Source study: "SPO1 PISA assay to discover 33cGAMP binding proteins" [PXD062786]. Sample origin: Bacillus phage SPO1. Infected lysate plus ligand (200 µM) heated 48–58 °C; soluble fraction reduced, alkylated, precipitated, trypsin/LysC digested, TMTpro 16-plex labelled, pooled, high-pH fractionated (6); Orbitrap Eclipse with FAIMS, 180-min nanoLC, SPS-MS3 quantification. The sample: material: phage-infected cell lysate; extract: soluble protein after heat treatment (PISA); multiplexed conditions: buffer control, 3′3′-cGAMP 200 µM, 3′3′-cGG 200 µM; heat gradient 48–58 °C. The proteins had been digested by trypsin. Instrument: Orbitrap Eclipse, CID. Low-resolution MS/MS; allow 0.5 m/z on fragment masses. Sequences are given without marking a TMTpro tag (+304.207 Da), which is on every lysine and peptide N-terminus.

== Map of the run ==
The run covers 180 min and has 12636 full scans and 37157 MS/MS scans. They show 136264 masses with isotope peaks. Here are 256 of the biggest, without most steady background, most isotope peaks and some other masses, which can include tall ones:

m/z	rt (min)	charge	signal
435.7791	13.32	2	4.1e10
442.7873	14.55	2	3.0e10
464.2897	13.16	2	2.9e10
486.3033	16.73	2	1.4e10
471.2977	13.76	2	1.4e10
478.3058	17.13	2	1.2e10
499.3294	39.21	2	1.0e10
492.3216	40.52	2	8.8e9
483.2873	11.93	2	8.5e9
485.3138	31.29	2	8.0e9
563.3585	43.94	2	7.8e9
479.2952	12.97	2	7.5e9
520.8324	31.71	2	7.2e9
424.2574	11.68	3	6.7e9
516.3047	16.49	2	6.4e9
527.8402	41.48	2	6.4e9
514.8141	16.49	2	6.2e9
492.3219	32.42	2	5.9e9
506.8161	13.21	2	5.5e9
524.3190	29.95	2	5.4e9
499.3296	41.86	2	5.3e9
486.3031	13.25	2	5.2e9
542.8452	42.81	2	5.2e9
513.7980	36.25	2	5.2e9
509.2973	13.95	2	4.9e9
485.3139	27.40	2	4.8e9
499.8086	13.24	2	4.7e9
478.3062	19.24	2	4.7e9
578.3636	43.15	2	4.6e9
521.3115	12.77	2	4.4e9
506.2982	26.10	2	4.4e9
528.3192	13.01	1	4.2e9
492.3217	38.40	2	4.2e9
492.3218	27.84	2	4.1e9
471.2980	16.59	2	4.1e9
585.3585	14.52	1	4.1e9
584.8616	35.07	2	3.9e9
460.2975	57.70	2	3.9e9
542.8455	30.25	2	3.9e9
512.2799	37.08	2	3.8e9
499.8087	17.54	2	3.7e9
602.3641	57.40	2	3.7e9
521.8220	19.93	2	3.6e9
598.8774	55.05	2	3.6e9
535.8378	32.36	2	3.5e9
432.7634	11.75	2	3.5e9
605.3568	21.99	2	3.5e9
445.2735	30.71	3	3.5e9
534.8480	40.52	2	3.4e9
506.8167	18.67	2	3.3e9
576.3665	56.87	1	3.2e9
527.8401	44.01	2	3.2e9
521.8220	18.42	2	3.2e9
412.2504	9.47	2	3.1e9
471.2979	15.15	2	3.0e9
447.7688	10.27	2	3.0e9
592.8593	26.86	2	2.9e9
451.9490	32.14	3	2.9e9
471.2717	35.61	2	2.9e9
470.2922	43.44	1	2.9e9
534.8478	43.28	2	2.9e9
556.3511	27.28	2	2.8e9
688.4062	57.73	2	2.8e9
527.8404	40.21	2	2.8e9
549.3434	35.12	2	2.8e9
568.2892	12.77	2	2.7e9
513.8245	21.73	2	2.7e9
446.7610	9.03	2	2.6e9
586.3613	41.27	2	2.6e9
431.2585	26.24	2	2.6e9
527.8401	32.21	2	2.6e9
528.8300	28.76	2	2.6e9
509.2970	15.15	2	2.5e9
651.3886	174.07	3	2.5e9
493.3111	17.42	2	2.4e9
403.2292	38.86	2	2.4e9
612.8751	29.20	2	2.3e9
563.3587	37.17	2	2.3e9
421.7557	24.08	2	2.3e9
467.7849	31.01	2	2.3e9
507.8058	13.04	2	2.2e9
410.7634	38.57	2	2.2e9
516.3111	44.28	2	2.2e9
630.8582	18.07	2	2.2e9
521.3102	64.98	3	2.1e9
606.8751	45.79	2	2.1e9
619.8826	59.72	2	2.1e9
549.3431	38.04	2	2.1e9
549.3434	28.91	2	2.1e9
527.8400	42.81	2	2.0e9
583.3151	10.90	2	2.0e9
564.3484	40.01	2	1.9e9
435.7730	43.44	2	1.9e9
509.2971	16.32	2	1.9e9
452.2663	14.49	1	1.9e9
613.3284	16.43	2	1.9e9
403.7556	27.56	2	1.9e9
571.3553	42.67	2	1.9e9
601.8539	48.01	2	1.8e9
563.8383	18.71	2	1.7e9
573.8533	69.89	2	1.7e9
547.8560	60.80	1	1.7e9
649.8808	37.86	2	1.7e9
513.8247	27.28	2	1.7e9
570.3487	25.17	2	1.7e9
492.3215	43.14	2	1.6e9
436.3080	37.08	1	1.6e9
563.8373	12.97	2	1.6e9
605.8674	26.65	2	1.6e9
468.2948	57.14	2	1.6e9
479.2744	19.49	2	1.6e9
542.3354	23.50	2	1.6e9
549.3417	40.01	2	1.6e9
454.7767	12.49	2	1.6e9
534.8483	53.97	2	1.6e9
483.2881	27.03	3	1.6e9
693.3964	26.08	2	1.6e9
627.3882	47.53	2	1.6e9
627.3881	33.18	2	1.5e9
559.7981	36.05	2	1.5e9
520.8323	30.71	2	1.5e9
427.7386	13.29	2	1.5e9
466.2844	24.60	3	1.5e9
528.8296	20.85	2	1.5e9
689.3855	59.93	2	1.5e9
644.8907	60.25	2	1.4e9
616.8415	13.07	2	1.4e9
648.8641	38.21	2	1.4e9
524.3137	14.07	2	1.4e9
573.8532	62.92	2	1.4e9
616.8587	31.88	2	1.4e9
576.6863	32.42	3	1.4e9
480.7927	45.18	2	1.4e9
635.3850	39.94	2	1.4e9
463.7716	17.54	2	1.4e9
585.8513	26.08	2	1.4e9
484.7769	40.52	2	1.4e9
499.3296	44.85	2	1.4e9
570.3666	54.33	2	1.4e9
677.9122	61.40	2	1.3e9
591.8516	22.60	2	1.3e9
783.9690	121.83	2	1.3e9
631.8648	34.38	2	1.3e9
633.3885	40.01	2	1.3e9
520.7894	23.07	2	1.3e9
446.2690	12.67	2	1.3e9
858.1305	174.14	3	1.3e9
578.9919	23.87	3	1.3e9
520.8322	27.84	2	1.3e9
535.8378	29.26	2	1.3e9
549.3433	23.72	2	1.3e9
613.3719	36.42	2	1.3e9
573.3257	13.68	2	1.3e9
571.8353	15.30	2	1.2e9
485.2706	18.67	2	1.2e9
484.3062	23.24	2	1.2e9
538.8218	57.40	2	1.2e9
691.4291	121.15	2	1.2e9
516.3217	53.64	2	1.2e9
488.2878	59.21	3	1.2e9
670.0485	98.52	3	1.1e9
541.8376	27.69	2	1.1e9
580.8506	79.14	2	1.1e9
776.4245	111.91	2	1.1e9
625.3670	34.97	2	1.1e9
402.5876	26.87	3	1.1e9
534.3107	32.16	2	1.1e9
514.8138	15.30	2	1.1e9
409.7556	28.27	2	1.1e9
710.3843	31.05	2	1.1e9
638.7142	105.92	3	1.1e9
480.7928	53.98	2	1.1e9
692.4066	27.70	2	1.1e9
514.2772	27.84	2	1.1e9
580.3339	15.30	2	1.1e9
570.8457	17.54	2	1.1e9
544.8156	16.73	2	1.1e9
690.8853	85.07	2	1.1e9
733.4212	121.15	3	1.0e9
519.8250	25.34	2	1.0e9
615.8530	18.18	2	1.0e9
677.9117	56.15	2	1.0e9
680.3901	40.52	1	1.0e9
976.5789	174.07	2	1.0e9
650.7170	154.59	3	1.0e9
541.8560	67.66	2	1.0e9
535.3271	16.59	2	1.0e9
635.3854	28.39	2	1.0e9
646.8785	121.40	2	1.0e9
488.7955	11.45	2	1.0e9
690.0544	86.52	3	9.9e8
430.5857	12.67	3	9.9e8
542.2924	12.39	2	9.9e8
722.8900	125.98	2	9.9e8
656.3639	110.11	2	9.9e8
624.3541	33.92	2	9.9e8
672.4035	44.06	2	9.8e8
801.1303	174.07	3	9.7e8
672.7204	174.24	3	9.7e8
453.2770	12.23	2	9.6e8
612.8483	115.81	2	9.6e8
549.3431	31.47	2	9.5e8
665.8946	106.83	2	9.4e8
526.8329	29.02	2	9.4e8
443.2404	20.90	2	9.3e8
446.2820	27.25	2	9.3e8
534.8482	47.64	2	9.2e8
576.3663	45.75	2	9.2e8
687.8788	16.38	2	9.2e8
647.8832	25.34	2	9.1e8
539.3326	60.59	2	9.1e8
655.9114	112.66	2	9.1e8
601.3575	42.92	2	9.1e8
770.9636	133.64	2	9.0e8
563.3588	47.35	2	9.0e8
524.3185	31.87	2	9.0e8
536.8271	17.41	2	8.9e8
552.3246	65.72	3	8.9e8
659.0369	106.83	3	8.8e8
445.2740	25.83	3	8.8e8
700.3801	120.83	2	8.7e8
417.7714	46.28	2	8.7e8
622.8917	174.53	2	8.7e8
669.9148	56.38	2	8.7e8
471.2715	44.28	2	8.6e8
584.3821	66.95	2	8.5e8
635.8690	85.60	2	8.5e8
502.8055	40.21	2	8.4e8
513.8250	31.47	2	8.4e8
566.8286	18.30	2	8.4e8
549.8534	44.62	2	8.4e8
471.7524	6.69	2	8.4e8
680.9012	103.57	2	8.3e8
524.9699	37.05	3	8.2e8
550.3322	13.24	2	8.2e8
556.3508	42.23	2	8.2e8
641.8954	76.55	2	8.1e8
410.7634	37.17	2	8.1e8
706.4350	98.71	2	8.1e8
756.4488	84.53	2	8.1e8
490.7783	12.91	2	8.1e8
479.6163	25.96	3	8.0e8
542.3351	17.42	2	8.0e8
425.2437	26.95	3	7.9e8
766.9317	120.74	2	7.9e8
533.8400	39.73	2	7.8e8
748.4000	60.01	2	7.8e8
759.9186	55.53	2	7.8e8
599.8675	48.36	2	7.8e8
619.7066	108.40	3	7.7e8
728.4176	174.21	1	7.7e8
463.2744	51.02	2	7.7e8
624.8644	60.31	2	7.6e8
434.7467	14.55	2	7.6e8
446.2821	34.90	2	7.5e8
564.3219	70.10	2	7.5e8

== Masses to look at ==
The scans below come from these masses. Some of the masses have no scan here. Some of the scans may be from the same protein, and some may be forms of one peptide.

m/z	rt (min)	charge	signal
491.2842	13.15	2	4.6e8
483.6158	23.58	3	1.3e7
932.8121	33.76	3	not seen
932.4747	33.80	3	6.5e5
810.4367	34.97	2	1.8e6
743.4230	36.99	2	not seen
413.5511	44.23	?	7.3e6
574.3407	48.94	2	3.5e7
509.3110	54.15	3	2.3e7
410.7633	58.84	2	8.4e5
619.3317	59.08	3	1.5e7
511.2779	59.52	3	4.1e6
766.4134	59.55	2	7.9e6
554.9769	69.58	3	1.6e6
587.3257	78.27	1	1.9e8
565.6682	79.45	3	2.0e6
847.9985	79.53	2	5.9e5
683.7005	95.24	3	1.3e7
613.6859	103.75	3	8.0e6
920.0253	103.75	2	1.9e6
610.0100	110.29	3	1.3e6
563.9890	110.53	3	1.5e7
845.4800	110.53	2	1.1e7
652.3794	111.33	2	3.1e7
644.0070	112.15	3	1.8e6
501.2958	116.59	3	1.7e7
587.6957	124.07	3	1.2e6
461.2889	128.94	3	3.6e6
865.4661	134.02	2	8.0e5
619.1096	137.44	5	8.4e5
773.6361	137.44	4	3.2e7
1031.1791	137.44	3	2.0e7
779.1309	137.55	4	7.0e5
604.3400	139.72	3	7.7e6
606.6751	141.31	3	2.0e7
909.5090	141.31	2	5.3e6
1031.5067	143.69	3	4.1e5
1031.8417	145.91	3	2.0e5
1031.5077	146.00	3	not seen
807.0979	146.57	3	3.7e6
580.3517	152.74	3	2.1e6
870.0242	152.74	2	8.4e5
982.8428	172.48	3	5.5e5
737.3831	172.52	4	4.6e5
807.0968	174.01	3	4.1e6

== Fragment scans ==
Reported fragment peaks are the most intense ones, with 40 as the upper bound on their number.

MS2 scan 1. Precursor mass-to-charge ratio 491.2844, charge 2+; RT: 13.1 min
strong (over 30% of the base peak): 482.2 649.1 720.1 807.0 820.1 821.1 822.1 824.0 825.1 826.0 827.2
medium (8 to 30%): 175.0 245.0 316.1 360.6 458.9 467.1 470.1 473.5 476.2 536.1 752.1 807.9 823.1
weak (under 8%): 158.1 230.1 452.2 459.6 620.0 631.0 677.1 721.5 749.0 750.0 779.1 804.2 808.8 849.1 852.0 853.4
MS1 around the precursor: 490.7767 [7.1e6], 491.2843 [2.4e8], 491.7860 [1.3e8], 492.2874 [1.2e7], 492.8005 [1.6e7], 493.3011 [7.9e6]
Top candidate: GSSLASR
Confidence: 99%
Peak identities: {"175.0": "y1", "245.0": "y2-NH3", "316.1": "y3-NH3", "482.2": "prec-H2O++", "536.1": "b3", "620.0": "y6", "631.0": "b4-H2O", "649.1": "b4", "720.1": "b5"}

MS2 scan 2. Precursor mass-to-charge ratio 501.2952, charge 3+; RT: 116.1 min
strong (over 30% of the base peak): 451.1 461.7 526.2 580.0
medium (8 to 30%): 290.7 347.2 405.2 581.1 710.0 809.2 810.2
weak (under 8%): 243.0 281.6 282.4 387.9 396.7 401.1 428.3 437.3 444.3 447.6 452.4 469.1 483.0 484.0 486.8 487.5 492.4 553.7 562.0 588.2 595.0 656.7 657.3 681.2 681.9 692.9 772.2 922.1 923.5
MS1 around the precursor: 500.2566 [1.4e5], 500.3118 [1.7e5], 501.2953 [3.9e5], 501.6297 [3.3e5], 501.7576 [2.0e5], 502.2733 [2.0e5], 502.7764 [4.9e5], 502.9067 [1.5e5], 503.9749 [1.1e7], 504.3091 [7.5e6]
Top candidate: EFEVIEK
Confidence: 75%
Lower-ranked matches: FLDELEK (20%)
From: Gp29.3 (29.3, B6V2J3), if the peptide is right
Peak identities (top candidate): {"290.7": "y2++", "347.2": "y3++", "405.2": "b4++", "451.1": "y1", "461.7": "b5++", "526.2": "b6++", "580.0": "y2", "710.0": "b3", "809.2": "b4", "810.2": "b4 M+1", "922.1": "b5"}

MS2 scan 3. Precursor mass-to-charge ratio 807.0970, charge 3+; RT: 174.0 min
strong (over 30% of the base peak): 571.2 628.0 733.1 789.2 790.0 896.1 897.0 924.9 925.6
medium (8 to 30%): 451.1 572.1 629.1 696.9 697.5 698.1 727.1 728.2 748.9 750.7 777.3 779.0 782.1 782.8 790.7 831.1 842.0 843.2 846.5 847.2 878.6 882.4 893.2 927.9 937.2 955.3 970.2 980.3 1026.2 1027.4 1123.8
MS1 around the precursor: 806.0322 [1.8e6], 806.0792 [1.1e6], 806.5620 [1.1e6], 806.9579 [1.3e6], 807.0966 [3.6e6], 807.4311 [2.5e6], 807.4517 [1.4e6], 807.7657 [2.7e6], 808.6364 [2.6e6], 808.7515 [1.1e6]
Top candidate: M[+15.9949]EQATVVSQVAIDVGPEGIR
Confidence: 90%
From: Gp29.3 (29.3, B6V2J3)
Peak identities: {"571.2": "y5", "572.1": "y5 M+1", "628.0": "y6", "629.1": "y6 M+1", "697.5": "b10++", "727.1": "y7", "733.1": "b11++", "789.2": "b12++", "842.0": "y8", "897.0": "b14++", "924.9": "b15++", "937.2": "y9-H2O", "955.3": "y9", "980.3": "b6", "1026.2": "y10", "1027.4": "y10 M+1"}

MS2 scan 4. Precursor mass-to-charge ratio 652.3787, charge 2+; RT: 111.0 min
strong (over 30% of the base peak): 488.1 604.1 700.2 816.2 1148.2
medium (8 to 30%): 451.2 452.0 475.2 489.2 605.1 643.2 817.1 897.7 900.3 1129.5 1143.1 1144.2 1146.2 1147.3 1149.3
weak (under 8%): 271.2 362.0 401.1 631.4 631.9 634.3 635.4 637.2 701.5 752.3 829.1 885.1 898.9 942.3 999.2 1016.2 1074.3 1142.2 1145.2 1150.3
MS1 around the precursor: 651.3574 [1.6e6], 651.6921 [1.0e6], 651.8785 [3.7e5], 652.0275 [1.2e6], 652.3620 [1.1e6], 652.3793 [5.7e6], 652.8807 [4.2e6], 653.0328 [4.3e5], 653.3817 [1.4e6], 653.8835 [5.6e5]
Top candidate: GIEPDSLLR
Confidence: 99%
Peak identities: {"362.0": "b1", "401.1": "y3", "475.2": "b2", "488.1": "y4", "489.2": "y4 M+1", "604.1": "b3", "605.1": "b3 M+1", "643.2": "prec-H2O++", "700.2": "y6", "816.2": "b5", "817.1": "b5 M+1", "829.1": "y7", "885.1": "b6-H2O", "942.3": "y8", "1129.5": "b8"}

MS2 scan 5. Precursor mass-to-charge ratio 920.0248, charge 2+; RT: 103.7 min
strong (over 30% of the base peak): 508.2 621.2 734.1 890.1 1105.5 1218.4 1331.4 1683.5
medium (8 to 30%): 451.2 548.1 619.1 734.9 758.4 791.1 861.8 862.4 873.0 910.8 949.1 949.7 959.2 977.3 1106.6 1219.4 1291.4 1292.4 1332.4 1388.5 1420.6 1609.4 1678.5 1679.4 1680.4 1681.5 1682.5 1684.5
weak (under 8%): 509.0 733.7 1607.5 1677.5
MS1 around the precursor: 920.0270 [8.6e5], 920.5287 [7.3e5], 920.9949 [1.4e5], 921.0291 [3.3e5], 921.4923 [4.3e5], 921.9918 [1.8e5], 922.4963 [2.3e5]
Top candidate: NEADGVSGAIIGK
Confidence: 99%
Peak identities: {"451.2": "y1", "508.2": "y2", "509.0": "y2 M+1", "548.1": "b2", "619.1": "b3", "621.2": "y3", "734.1": "b4 or y4", "791.1": "b5", "862.4": "y6", "890.1": "b6", "910.8": "prec-H2O++", "959.2": "b7-H2O", "977.3": "b7", "1105.5": "y9", "1106.6": "y9 M+1", "1218.4": "b10", "1219.4": "b10 M+1", "1291.4": "y11", "1292.4": "y11 M+1", "1331.4": "b11", "1332.4": "b11 M+1", "1388.5": "b12", "1420.6": "y12"}

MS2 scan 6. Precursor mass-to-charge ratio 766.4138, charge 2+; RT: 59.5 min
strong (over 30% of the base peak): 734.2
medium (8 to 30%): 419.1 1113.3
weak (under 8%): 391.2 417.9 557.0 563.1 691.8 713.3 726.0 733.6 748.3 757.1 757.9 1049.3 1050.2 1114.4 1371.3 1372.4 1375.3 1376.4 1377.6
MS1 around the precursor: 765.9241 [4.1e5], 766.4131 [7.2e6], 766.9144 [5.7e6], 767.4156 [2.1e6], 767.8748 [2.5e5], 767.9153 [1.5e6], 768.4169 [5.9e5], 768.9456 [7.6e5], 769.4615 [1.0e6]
Top candidate: NPPINEQM[+15.9949]LR
Confidence: 90%
Peak identities: {"419.1": "b1", "563.1": "y4", "726.0": "b4", "1113.3": "y9", "1114.4": "y9 M+1"}

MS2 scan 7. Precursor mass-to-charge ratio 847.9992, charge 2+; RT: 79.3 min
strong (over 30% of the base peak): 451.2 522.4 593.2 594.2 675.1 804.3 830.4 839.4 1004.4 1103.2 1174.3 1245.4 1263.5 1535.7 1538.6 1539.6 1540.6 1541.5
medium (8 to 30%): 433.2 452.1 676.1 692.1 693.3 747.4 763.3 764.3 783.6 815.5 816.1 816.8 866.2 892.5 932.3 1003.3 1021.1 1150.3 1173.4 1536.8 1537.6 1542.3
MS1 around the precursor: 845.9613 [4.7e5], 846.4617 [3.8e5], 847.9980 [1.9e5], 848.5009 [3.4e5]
Top candidate: QLEEQAVAAK
Confidence: 99%
Peak identities: {"433.2": "b1", "451.2": "y1", "452.1": "y1 M+1", "522.4": "y2", "593.2": "y3", "675.1": "b3", "692.1": "y4", "763.3": "y5", "804.3": "b4", "932.3": "b5", "1003.3": "b6", "1173.4": "b8"}

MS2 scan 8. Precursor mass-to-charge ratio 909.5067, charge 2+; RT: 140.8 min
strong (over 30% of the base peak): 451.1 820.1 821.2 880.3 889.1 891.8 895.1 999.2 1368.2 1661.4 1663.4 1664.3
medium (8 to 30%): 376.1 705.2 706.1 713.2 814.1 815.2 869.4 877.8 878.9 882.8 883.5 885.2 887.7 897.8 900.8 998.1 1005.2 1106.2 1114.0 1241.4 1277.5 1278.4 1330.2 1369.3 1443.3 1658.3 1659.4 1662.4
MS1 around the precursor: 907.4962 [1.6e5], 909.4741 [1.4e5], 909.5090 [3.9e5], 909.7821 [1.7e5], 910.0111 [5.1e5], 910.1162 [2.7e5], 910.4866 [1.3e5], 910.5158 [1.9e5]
Top candidate: ALTDDALTFDK
Confidence: 98%
Peak identities: {"376.1": "b1", "451.1": "y1", "705.2": "b4", "713.2": "y3", "814.1": "y4", "820.1": "b5", "998.1": "y6"}

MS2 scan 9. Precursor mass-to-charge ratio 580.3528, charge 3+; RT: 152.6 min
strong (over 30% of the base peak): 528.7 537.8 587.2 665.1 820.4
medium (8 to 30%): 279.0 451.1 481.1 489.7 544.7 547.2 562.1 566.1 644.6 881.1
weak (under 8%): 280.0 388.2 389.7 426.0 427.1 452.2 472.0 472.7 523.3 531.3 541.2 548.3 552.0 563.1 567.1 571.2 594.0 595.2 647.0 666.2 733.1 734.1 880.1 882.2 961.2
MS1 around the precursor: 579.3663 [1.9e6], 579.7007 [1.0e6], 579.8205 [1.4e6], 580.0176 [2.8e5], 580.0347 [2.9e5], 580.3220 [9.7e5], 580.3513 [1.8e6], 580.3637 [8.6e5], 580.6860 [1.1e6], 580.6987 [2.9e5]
Top candidate: ELIAETIVDK
Confidence: 99%
Peak identities: {"389.7": "y4++", "451.1": "y1", "452.2": "y1 M+1", "481.1": "b6++", "528.7": "b7-H2O++", "537.8": "b7++", "547.2": "b2", "548.3": "b2 M+1", "566.1": "y2", "567.1": "y2 M+1", "587.2": "b8++", "644.6": "b9++ or y9-H2O++", "665.1": "y3", "666.2": "y3 M+1", "961.2": "b6"}

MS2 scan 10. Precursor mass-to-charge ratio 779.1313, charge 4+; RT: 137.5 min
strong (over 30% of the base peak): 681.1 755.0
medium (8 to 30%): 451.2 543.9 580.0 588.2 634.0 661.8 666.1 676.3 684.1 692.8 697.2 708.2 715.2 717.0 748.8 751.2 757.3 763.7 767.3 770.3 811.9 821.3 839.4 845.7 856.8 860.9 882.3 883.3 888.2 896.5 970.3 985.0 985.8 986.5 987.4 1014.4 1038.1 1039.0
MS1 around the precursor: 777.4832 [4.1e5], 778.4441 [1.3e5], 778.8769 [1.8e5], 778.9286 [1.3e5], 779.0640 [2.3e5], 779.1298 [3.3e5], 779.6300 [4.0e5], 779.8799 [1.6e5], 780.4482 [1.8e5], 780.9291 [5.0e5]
Top candidate: none found

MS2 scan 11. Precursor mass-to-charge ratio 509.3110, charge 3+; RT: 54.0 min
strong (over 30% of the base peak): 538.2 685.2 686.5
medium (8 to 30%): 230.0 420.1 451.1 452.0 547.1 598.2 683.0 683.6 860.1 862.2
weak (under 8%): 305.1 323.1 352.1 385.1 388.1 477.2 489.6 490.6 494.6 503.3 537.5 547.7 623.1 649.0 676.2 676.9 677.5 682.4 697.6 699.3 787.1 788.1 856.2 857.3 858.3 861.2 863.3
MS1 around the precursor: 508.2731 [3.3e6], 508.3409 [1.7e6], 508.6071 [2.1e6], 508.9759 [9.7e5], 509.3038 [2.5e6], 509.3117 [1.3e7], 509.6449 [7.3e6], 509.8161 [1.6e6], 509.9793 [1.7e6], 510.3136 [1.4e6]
Top candidate: IRETVGDK
Confidence: 80%
Peak identities: {"451.1": "y1", "538.2": "b7++", "686.5": "b3-NH3"}

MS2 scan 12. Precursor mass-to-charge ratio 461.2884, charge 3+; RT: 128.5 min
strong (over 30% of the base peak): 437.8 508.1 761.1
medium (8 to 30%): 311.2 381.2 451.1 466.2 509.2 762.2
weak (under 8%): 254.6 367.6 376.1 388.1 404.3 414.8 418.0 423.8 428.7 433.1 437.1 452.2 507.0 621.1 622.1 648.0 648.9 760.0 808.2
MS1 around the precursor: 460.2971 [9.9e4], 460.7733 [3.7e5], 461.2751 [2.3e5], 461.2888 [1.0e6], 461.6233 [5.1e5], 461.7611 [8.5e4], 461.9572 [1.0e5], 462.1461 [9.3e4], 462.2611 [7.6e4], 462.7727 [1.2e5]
Top candidate: DLDLIGK
Confidence: 85%
Lower-ranked matches: ELDVLGK (10%)
Peak identities (top candidate): {"311.2": "y3++", "381.2": "b4++", "428.7": "b5-H2O++", "433.1": "y1-H2O", "437.8": "b5++", "451.1": "y1", "452.2": "y1 M+1", "466.2": "b6++", "508.1": "y2", "509.2": "y2 M+1", "621.1": "y3", "622.1": "y3 M+1", "648.0": "b3", "648.9": "b3 M+1", "761.1": "b4", "762.2": "b4 M+1"}

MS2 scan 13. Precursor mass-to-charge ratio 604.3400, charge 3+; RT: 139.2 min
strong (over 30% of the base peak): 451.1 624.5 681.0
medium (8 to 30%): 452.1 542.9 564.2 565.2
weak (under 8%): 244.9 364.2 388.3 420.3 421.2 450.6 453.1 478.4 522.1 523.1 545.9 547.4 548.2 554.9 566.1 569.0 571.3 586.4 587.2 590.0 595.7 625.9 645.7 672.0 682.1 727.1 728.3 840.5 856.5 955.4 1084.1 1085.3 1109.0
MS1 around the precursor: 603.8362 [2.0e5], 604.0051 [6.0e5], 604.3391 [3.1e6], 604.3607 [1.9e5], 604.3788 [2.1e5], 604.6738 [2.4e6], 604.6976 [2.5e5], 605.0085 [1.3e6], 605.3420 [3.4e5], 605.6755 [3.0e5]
Top candidate: SAYTLDEYLK
Confidence: 99%
Peak identities: {"451.1": "y1", "452.1": "y1 M+1", "542.9": "y6++ or b7++", "564.2": "y2", "565.2": "y2 M+1", "624.5": "b8++", "625.9": "b3", "681.0": "b9++", "840.5": "b5", "856.5": "y4", "955.4": "b6"}

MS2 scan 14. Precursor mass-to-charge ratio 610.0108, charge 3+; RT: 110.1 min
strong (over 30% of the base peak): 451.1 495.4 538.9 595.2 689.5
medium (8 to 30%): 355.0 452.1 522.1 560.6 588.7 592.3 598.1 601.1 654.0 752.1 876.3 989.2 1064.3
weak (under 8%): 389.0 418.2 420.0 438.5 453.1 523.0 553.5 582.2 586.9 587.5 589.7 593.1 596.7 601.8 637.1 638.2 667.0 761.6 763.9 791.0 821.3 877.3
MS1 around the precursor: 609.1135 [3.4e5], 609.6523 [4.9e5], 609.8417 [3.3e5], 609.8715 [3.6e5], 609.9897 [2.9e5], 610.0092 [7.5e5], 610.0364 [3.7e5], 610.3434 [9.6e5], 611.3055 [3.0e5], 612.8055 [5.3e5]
Top candidate: IETVEISDDAK
Confidence: 99%
Peak identities: {"418.2": "b1", "420.0": "y5++", "438.5": "b5++", "451.1": "y1", "452.1": "y1 M+1", "495.4": "b6++", "522.1": "y2", "523.0": "y2 M+1", "538.9": "b7++", "637.1": "y3", "654.0": "b9++", "689.5": "b10++", "752.1": "y4", "821.3": "y5-H2O", "876.3": "b5", "877.3": "b5 M+1", "1064.3": "y7-NH3"}

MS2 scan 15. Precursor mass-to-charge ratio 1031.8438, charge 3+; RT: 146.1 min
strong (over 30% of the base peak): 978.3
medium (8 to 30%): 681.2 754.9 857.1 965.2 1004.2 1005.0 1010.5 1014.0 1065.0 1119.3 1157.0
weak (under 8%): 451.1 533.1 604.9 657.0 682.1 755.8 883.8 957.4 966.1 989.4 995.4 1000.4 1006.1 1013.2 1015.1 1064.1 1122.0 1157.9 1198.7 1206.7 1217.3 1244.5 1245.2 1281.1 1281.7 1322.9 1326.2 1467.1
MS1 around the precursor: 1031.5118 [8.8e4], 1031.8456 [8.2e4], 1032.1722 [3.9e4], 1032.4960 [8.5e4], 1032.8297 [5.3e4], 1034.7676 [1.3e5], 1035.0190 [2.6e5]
Top candidate: NAN[+0.9840]FTGEHFADQEFDVNAVTEK via the M+1 peak
Confidence: 30%
Lower-ranked matches: N[+0.9840]ANFTGEHFADQEFDVNAVTEK via the M+1 peak (25%); NANFTGEHFADQ[+0.9840]EFDVNAVTEK via the M+1 peak (15%)
Peak identities (top candidate): {"533.1": "y7++", "681.2": "y3", "682.1": "y3 M+1", "883.8": "b13++", "957.4": "b14++", "1157.0": "b18++", "1206.7": "b19++"}

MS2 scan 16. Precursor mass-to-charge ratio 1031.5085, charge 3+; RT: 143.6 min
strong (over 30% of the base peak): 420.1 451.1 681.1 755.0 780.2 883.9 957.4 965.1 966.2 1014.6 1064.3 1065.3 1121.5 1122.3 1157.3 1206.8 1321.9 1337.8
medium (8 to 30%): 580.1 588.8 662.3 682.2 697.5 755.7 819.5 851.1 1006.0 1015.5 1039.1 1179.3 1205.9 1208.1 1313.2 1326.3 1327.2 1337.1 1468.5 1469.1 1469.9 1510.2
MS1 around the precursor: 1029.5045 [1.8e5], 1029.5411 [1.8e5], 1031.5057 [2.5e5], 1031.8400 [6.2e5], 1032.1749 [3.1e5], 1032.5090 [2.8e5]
Top candidate: N[+0.9840]ANFTGEHFADQEFDVNAVTEK
Confidence: 80%
Lower-ranked matches: NAN[+0.9840]FTGEHFADQEFDVNAVTEK (15%)
Peak identities (top candidate): {"420.1": "b1", "451.1": "y1", "580.1": "y2", "588.8": "b8++", "662.3": "b9++", "681.1": "y3", "682.2": "y3 M+1", "697.5": "b10++", "755.0": "b11++", "780.2": "y4", "819.5": "b12++", "851.1": "y5", "883.9": "b13++", "957.4": "b14++", "965.1": "y6", "966.2": "y6 M+1", "1014.6": "b15++", "1039.1": "b7", "1064.3": "y7 or b16++", "1121.5": "b17++", "1157.3": "b18++", "1179.3": "y8", "1206.8": "b19++", "1321.9": "b21++", "1326.3": "y9", "1327.2": "y9 M+1", "1337.1": "y21++"}

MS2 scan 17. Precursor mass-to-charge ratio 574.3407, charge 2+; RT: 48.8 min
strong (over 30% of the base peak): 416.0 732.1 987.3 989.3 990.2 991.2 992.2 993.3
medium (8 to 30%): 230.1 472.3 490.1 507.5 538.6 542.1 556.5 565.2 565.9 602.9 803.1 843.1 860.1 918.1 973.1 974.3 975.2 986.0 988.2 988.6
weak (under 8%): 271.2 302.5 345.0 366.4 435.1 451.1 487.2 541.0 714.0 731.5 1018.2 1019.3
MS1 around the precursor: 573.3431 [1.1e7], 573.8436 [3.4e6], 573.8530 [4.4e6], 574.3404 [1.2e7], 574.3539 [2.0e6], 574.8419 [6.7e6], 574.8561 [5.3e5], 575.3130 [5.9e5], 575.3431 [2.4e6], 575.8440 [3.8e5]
Top candidate: GQLEQLR
Confidence: 65%
Peak identities: {"416.0": "y3", "490.1": "b2", "565.2": "prec-H2O++", "565.9": "prec-NH3++", "602.9": "b3", "714.0": "b4-H2O", "732.1": "b4", "843.1": "b5-NH3", "860.1": "b5", "973.1": "b6", "974.3": "b6 M+1"}

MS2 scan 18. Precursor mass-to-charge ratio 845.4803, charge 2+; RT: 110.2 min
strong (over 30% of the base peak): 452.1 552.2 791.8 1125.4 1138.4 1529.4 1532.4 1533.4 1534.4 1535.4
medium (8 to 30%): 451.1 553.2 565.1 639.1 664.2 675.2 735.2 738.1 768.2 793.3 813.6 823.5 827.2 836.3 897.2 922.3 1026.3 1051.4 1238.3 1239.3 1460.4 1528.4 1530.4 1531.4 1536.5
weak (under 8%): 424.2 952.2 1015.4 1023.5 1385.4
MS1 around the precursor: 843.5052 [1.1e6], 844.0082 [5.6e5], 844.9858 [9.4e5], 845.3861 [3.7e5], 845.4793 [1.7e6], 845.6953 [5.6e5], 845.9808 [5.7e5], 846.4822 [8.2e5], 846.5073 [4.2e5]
Top candidate: FIVEEESTK
Confidence: 99%
Peak identities: {"424.2": "a1", "451.1": "y1", "452.1": "b1", "552.2": "y2", "553.2": "y2 M+1", "565.1": "b2", "639.1": "y3", "664.2": "b3", "768.2": "y4", "793.3": "b4", "836.3": "prec-H2O++", "897.2": "y5", "922.3": "b5", "1023.5": "a6", "1026.3": "y6", "1051.4": "b6", "1125.4": "y7", "1138.4": "b7"}

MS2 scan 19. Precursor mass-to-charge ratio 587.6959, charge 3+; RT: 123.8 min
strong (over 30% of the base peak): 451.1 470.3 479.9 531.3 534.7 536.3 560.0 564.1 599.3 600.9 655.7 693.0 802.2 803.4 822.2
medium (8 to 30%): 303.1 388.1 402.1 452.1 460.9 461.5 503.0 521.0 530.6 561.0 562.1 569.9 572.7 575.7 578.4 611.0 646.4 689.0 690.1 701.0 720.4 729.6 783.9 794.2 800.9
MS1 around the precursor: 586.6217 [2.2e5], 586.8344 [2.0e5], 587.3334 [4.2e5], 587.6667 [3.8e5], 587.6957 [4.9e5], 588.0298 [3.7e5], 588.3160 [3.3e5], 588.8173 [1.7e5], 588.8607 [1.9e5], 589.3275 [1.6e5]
Top candidate: IVALTHEELK
Confidence: 99%
Peak identities: {"402.1": "b5++", "451.1": "y1", "452.1": "y1 M+1", "470.3": "b6++", "479.9": "y5++", "530.6": "y6++", "534.7": "b7++", "564.1": "y2", "599.3": "b8++", "655.7": "b9++", "802.2": "b5", "803.4": "b5 M+1", "822.2": "y4"}

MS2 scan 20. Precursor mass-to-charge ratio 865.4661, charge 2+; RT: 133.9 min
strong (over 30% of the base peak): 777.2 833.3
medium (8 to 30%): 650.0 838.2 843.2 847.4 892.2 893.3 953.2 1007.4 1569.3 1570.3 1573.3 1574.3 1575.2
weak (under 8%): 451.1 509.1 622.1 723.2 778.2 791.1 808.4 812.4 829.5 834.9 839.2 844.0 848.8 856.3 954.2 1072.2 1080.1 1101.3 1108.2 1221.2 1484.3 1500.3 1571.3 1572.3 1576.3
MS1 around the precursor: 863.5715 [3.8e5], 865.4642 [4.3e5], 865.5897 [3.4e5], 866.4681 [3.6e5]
Top candidate: GFLTN[+0.9840]DSSTLTIR
Confidence: 70%
From: Gp29.3 (29.3, B6V2J3), if the peptide is right
Peak identities: {"509.1": "b2", "622.1": "b3", "723.2": "b4", "777.2": "y7", "778.2": "y7 M+1", "838.2": "b5", "839.2": "b5 M+1", "856.3": "prec-H2O++", "892.2": "y8", "893.3": "y8 M+1", "953.2": "b6", "954.2": "b6 M+1", "1007.4": "y9"}

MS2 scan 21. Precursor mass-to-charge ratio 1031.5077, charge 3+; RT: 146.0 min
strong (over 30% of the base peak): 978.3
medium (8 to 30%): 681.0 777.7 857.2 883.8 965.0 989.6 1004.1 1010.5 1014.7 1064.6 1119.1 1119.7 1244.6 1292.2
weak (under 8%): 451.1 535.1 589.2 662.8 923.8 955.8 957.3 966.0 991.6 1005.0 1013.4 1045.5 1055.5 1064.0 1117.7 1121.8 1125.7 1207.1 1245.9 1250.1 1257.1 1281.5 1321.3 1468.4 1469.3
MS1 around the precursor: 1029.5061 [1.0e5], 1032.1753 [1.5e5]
Top candidate: NAN[+0.9840]FTGEHFADQEFDVNAVTEK
Confidence: 45%
Lower-ranked matches: N[+0.9840]ANFTGEHFADQEFDVNAVTEK (45%)
Peak identities (top candidate): {"451.1": "y1", "681.0": "y3", "883.8": "b13++", "957.3": "b14++", "1014.7": "b15++", "1055.5": "b16-H2O++", "1064.6": "y7 or b16++", "1244.6": "y19++", "1257.1": "b20++", "1321.3": "b21++"}

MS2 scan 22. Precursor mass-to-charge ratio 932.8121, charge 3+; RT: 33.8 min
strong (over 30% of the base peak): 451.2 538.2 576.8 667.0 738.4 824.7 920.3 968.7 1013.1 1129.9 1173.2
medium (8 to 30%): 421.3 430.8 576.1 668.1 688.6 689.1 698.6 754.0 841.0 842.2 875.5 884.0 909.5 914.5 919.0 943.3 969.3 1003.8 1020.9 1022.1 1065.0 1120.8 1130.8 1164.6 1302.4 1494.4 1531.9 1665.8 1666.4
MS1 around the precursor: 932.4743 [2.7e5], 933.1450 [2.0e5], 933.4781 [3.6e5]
Top candidate: QSSSQQQTQSVTATSTSSESK via the M+1 peak
Confidence: 90%
Peak identities: {"421.3": "y5++", "451.2": "y1", "538.2": "y2", "667.0": "y3", "688.6": "b10-H2O++", "738.4": "b11-H2O++", "754.0": "y4", "884.0": "b14++", "914.5": "y15-H2O++", "968.7": "b16-H2O++", "1065.0": "b18++", "1129.9": "b19++", "1173.2": "b20++", "1302.4": "y10", "1665.8": "b13"}

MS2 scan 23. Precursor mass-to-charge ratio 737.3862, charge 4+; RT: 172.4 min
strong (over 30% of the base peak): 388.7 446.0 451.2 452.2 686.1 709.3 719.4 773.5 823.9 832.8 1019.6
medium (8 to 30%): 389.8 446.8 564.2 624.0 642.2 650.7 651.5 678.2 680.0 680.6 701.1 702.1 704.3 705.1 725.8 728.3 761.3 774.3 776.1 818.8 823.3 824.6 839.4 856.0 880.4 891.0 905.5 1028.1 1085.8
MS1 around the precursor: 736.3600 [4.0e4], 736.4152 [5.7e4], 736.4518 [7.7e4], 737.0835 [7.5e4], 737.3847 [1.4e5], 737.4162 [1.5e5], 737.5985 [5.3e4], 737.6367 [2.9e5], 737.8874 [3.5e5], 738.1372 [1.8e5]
Top candidate: ALELYDQYTQDPNSIDPDLK
Confidence: 90%
Peak identities: {"388.7": "y4++", "446.0": "y5++", "451.2": "y1", "564.2": "y2", "709.3": "y10++", "773.5": "y11++", "776.1": "y4", "823.9": "y12++", "891.0": "y5", "905.5": "y13++", "1019.6": "b15-H2O++", "1085.8": "b16++"}

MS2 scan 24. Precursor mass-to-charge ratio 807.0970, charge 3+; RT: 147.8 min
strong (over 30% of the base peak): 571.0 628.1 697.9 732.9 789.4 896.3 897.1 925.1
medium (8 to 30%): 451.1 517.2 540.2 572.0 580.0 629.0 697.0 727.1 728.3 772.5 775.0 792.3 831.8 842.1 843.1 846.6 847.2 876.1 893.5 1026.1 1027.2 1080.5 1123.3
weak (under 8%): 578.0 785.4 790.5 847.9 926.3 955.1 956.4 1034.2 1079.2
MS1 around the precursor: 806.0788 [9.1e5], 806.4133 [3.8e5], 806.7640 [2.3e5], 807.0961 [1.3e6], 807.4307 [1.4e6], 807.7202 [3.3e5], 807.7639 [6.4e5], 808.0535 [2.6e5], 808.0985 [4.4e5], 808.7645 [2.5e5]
Same precursor as scan 3, but 26 min earlier. Shared peaks include scan 3's b12++, b15++, y5, y6, y7, y8, y9 and y10.
Top candidate: M[+15.9949]EQATVVSQVAIDVGPEGIR
Confidence: 90%
From: Gp29.3 (29.3, B6V2J3)
Peak identities: {"540.2": "b7++", "571.0": "y5", "572.0": "y5 M+1", "628.1": "y6", "629.0": "y6 M+1", "697.0": "b10++", "727.1": "y7", "732.9": "b11++", "789.4": "b12++", "842.1": "y8", "846.6": "b13++ or y17-H2O++", "896.3": "b14++", "925.1": "b15++", "955.1": "y9", "1026.1": "y10", "1079.2": "b7", "1123.3": "b19++"}

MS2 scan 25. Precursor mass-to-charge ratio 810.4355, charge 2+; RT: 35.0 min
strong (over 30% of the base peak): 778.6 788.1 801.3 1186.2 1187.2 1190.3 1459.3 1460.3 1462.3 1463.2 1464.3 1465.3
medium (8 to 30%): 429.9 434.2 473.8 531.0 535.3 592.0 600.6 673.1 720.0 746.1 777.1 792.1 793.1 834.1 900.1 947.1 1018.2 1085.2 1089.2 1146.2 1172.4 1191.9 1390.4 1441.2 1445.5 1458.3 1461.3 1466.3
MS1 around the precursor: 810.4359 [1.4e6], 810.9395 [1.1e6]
Top candidate: ETGQGGLAATPTGR
Confidence: 99%
Peak identities: {"429.9": "y4", "531.0": "y5", "592.0": "b3", "673.1": "y7", "720.0": "b4", "777.1": "b5", "801.3": "prec-H2O++", "834.1": "b6", "900.1": "y10", "947.1": "b7", "1018.2": "b8", "1085.2": "y12", "1089.2": "b9", "1186.2": "y13", "1187.2": "y13 M+1", "1190.3": "b10", "1445.5": "b13"}

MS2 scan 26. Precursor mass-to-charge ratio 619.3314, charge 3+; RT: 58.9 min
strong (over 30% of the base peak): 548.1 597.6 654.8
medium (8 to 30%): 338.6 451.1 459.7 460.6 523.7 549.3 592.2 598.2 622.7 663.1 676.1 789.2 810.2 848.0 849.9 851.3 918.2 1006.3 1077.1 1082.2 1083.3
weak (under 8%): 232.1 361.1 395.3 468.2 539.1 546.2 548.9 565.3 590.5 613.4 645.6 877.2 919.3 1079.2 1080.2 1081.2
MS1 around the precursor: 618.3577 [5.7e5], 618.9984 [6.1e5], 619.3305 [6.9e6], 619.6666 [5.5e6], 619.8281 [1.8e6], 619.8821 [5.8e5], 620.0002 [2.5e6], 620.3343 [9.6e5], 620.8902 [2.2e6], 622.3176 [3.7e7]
Top candidate: YAHLEQM[+15.9949]DPK
Confidence: 99%
Peak identities: {"338.6": "b3++", "395.3": "b4++", "451.1": "y1", "459.7": "b5++", "468.2": "b1", "523.7": "b6++", "539.1": "b2", "548.1": "y2", "590.5": "y7++", "597.6": "b7++", "613.4": "prec-H2O+++", "645.6": "b8-H2O++", "654.8": "b8++", "663.1": "y3", "676.1": "b3", "789.2": "b4", "810.2": "y4", "918.2": "b5", "919.3": "b5 M+1"}

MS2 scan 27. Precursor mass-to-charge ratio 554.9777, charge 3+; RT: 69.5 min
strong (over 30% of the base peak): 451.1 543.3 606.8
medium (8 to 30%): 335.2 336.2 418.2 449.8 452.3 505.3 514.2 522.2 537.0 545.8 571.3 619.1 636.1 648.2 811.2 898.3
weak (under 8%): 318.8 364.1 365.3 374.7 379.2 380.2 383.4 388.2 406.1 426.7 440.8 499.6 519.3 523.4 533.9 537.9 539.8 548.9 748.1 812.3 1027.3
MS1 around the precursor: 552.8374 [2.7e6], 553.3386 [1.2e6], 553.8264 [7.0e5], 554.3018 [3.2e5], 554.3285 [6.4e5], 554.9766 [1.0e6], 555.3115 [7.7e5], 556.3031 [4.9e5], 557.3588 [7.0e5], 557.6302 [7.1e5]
Top candidate: TLEYSENAK
Confidence: 99%
Peak identities: {"406.1": "b1", "426.7": "y5++", "449.8": "b5++", "451.1": "y1", "452.3": "y1 M+1", "505.3": "b6-H2O++ or y2-NH3", "514.2": "b6++", "519.3": "b2", "522.2": "y2", "571.3": "b7++", "606.8": "b8++", "648.2": "b3", "811.2": "b4", "812.3": "b4 M+1", "898.3": "b5", "1027.3": "b6"}

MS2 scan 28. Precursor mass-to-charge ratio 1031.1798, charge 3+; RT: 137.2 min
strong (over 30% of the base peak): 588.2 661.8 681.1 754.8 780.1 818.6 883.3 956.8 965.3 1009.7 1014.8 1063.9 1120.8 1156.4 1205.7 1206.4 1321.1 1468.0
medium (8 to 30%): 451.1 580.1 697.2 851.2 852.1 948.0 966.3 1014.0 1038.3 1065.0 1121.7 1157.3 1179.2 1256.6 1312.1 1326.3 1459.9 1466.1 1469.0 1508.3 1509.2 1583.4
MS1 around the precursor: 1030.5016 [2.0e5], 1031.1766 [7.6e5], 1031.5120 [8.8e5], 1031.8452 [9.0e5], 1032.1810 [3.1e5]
Top candidate: NANFTGEHFADQEFDVNAVTEK
Confidence: 99%
Peak identities: {"451.1": "y1", "580.1": "y2", "588.2": "b8++", "661.8": "b9++", "681.1": "y3", "697.2": "b10++", "754.8": "b11++", "780.1": "y4", "818.6": "b12++", "851.2": "y5", "883.3": "b13++", "956.8": "b14++", "965.3": "y6", "966.3": "y6 M+1", "1014.8": "b15++", "1038.3": "b7", "1063.9": "b16++", "1120.8": "b17++ or y17++", "1156.4": "b18++", "1179.2": "y8", "1206.4": "b19++", "1256.6": "b20++", "1312.1": "b21-H2O++", "1321.1": "b21++", "1326.3": "y9", "1508.3": "b11", "1509.2": "b11 M+1", "1583.4": "y11"}

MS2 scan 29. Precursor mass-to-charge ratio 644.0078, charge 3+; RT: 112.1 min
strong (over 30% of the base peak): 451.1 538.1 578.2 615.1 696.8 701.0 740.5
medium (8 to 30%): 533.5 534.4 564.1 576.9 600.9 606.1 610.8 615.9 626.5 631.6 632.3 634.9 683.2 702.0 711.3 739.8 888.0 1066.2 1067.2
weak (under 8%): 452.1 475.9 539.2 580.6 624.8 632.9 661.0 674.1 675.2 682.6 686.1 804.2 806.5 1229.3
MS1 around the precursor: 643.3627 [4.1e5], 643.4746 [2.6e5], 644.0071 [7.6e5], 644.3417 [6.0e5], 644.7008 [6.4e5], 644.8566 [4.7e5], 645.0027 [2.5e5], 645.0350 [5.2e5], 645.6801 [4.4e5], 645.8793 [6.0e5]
Top candidate: LTGEVM[+15.9949]DYYSK
Confidence: 99%
Peak identities: {"451.1": "y1", "452.1": "y1 M+1", "533.5": "b7++", "538.1": "y2", "539.2": "y2 M+1", "564.1": "y6++", "606.1": "b8-H2O++", "615.1": "b8++", "683.2": "y3-H2O", "696.8": "b9++", "701.0": "y3", "702.0": "y3 M+1", "740.5": "b10++", "804.2": "b5", "1066.2": "b7", "1067.2": "b7 M+1", "1229.3": "b8"}

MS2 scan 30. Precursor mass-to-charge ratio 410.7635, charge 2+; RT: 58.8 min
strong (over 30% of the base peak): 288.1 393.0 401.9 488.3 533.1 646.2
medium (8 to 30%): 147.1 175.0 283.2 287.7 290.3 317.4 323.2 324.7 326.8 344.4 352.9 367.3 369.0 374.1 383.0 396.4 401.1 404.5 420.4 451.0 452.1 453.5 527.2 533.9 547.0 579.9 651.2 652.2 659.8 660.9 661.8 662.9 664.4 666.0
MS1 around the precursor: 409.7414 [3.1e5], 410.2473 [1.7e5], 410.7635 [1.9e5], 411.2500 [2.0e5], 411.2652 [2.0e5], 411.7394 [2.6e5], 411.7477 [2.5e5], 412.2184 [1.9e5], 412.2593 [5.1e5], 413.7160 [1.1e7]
Top candidate: unknown

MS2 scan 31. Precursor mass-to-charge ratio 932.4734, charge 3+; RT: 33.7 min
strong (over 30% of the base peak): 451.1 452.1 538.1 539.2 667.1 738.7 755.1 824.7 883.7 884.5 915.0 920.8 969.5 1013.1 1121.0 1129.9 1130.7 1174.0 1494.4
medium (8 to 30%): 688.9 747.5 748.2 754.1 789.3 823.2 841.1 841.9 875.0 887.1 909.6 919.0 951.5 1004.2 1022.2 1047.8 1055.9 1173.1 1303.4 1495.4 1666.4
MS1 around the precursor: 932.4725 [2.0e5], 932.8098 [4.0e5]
Top candidate: QSSSQQQTQSVTATSTSSESK
Confidence: 90%
Peak identities: {"451.1": "y1", "452.1": "y1 M+1", "538.1": "y2", "667.1": "y3", "688.9": "b10-H2O++", "747.5": "b11++", "754.1": "y4", "789.3": "b12-H2O++ or b12-NH3++", "823.2": "y5-H2O", "841.1": "y5", "875.0": "b14-H2O++", "883.7": "b14++", "1055.9": "b18-H2O++", "1173.1": "b20++ or y20-H2O++"}

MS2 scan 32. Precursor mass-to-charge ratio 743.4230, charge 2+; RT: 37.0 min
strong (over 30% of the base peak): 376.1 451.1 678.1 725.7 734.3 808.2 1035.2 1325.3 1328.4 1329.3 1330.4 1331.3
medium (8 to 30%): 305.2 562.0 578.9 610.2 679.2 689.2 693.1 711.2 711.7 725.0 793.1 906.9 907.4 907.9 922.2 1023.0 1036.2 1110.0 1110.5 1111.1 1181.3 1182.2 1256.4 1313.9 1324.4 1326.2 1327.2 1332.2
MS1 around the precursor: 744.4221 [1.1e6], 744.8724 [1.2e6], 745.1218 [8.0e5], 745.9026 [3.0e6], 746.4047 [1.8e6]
Top candidate: ASTEDVQK
Confidence: 85%
Peak identities: {"376.1": "b1", "451.1": "y1", "678.1": "y3", "679.2": "y3 M+1", "693.1": "b4", "734.3": "prec-H2O++", "793.1": "y4", "808.2": "b5", "907.4": "b6", "922.2": "y5", "1035.2": "b7", "1036.2": "b7 M+1", "1110.5": "y7"}

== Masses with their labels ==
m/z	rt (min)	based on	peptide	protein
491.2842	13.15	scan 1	GSSLASR	-
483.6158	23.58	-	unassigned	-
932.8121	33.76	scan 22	QSSSQQQTQSVTATSTSSESK via the M+1 peak	-
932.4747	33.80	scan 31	QSSSQQQTQSVTATSTSSESK	-
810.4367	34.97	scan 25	ETGQGGLAATPTGR	-
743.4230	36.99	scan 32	ASTEDVQK	-
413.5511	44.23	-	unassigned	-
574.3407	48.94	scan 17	GQLEQLR (uncertain)	-
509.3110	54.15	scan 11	IRETVGDK (uncertain)	-
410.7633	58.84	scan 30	unassigned	-
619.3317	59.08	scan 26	YAHLEQM[+15.9949]DPK	-
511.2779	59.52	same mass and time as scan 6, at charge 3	NPPINEQM[+15.9949]LR	-
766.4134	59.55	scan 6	NPPINEQM[+15.9949]LR	-
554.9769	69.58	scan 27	TLEYSENAK	-
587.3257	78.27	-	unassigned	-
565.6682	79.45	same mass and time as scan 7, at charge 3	QLEEQAVAAK	-
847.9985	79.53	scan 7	QLEEQAVAAK	-
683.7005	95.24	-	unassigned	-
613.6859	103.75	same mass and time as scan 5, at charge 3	NEADGVSGAIIGK	-
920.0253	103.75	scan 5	NEADGVSGAIIGK	-
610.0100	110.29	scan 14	IETVEISDDAK	-
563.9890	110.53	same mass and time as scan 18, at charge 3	FIVEEESTK	-
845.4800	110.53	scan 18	FIVEEESTK	-
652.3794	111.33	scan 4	GIEPDSLLR	-
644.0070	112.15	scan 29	LTGEVM[+15.9949]DYYSK	-
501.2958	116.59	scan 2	EFEVIEK (uncertain)	Gp29.3 (B6V2J3), if the peptide is right
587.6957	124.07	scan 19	IVALTHEELK	-
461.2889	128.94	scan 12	DLDLIGK	-
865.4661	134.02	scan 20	GFLTN[+0.9840]DSSTLTIR (uncertain)	Gp29.3 (B6V2J3), if the peptide is right
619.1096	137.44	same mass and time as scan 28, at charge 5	NANFTGEHFADQEFDVNAVTEK	-
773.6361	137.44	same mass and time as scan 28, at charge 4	NANFTGEHFADQEFDVNAVTEK	-
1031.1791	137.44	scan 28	NANFTGEHFADQEFDVNAVTEK	-
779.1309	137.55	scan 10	unassigned	-
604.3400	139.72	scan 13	SAYTLDEYLK	-
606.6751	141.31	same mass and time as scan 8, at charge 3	ALTDDALTFDK	-
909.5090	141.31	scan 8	ALTDDALTFDK	-
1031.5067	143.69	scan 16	N[+0.9840]ANFTGEHFADQEFDVNAVTEK (site uncertain)	-
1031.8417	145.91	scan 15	NAN[+0.9840]FTGEHFADQEFDVNAVTEK via the M+1 peak (only a guess)	-
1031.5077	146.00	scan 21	NAN[+0.9840]FTGEHFADQEFDVNAVTEK (site uncertain)	-
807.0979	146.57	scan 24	M[+15.9949]EQATVVSQVAIDVGPEGIR	Gp29.3 (B6V2J3)
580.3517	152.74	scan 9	ELIAETIVDK	-
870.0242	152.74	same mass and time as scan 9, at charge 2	ELIAETIVDK	-
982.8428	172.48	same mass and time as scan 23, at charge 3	ALELYDQYTQDPNSIDPDLK	-
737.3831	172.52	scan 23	ALELYDQYTQDPNSIDPDLK	-
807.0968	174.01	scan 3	M[+15.9949]EQATVVSQVAIDVGPEGIR	Gp29.3 (B6V2J3)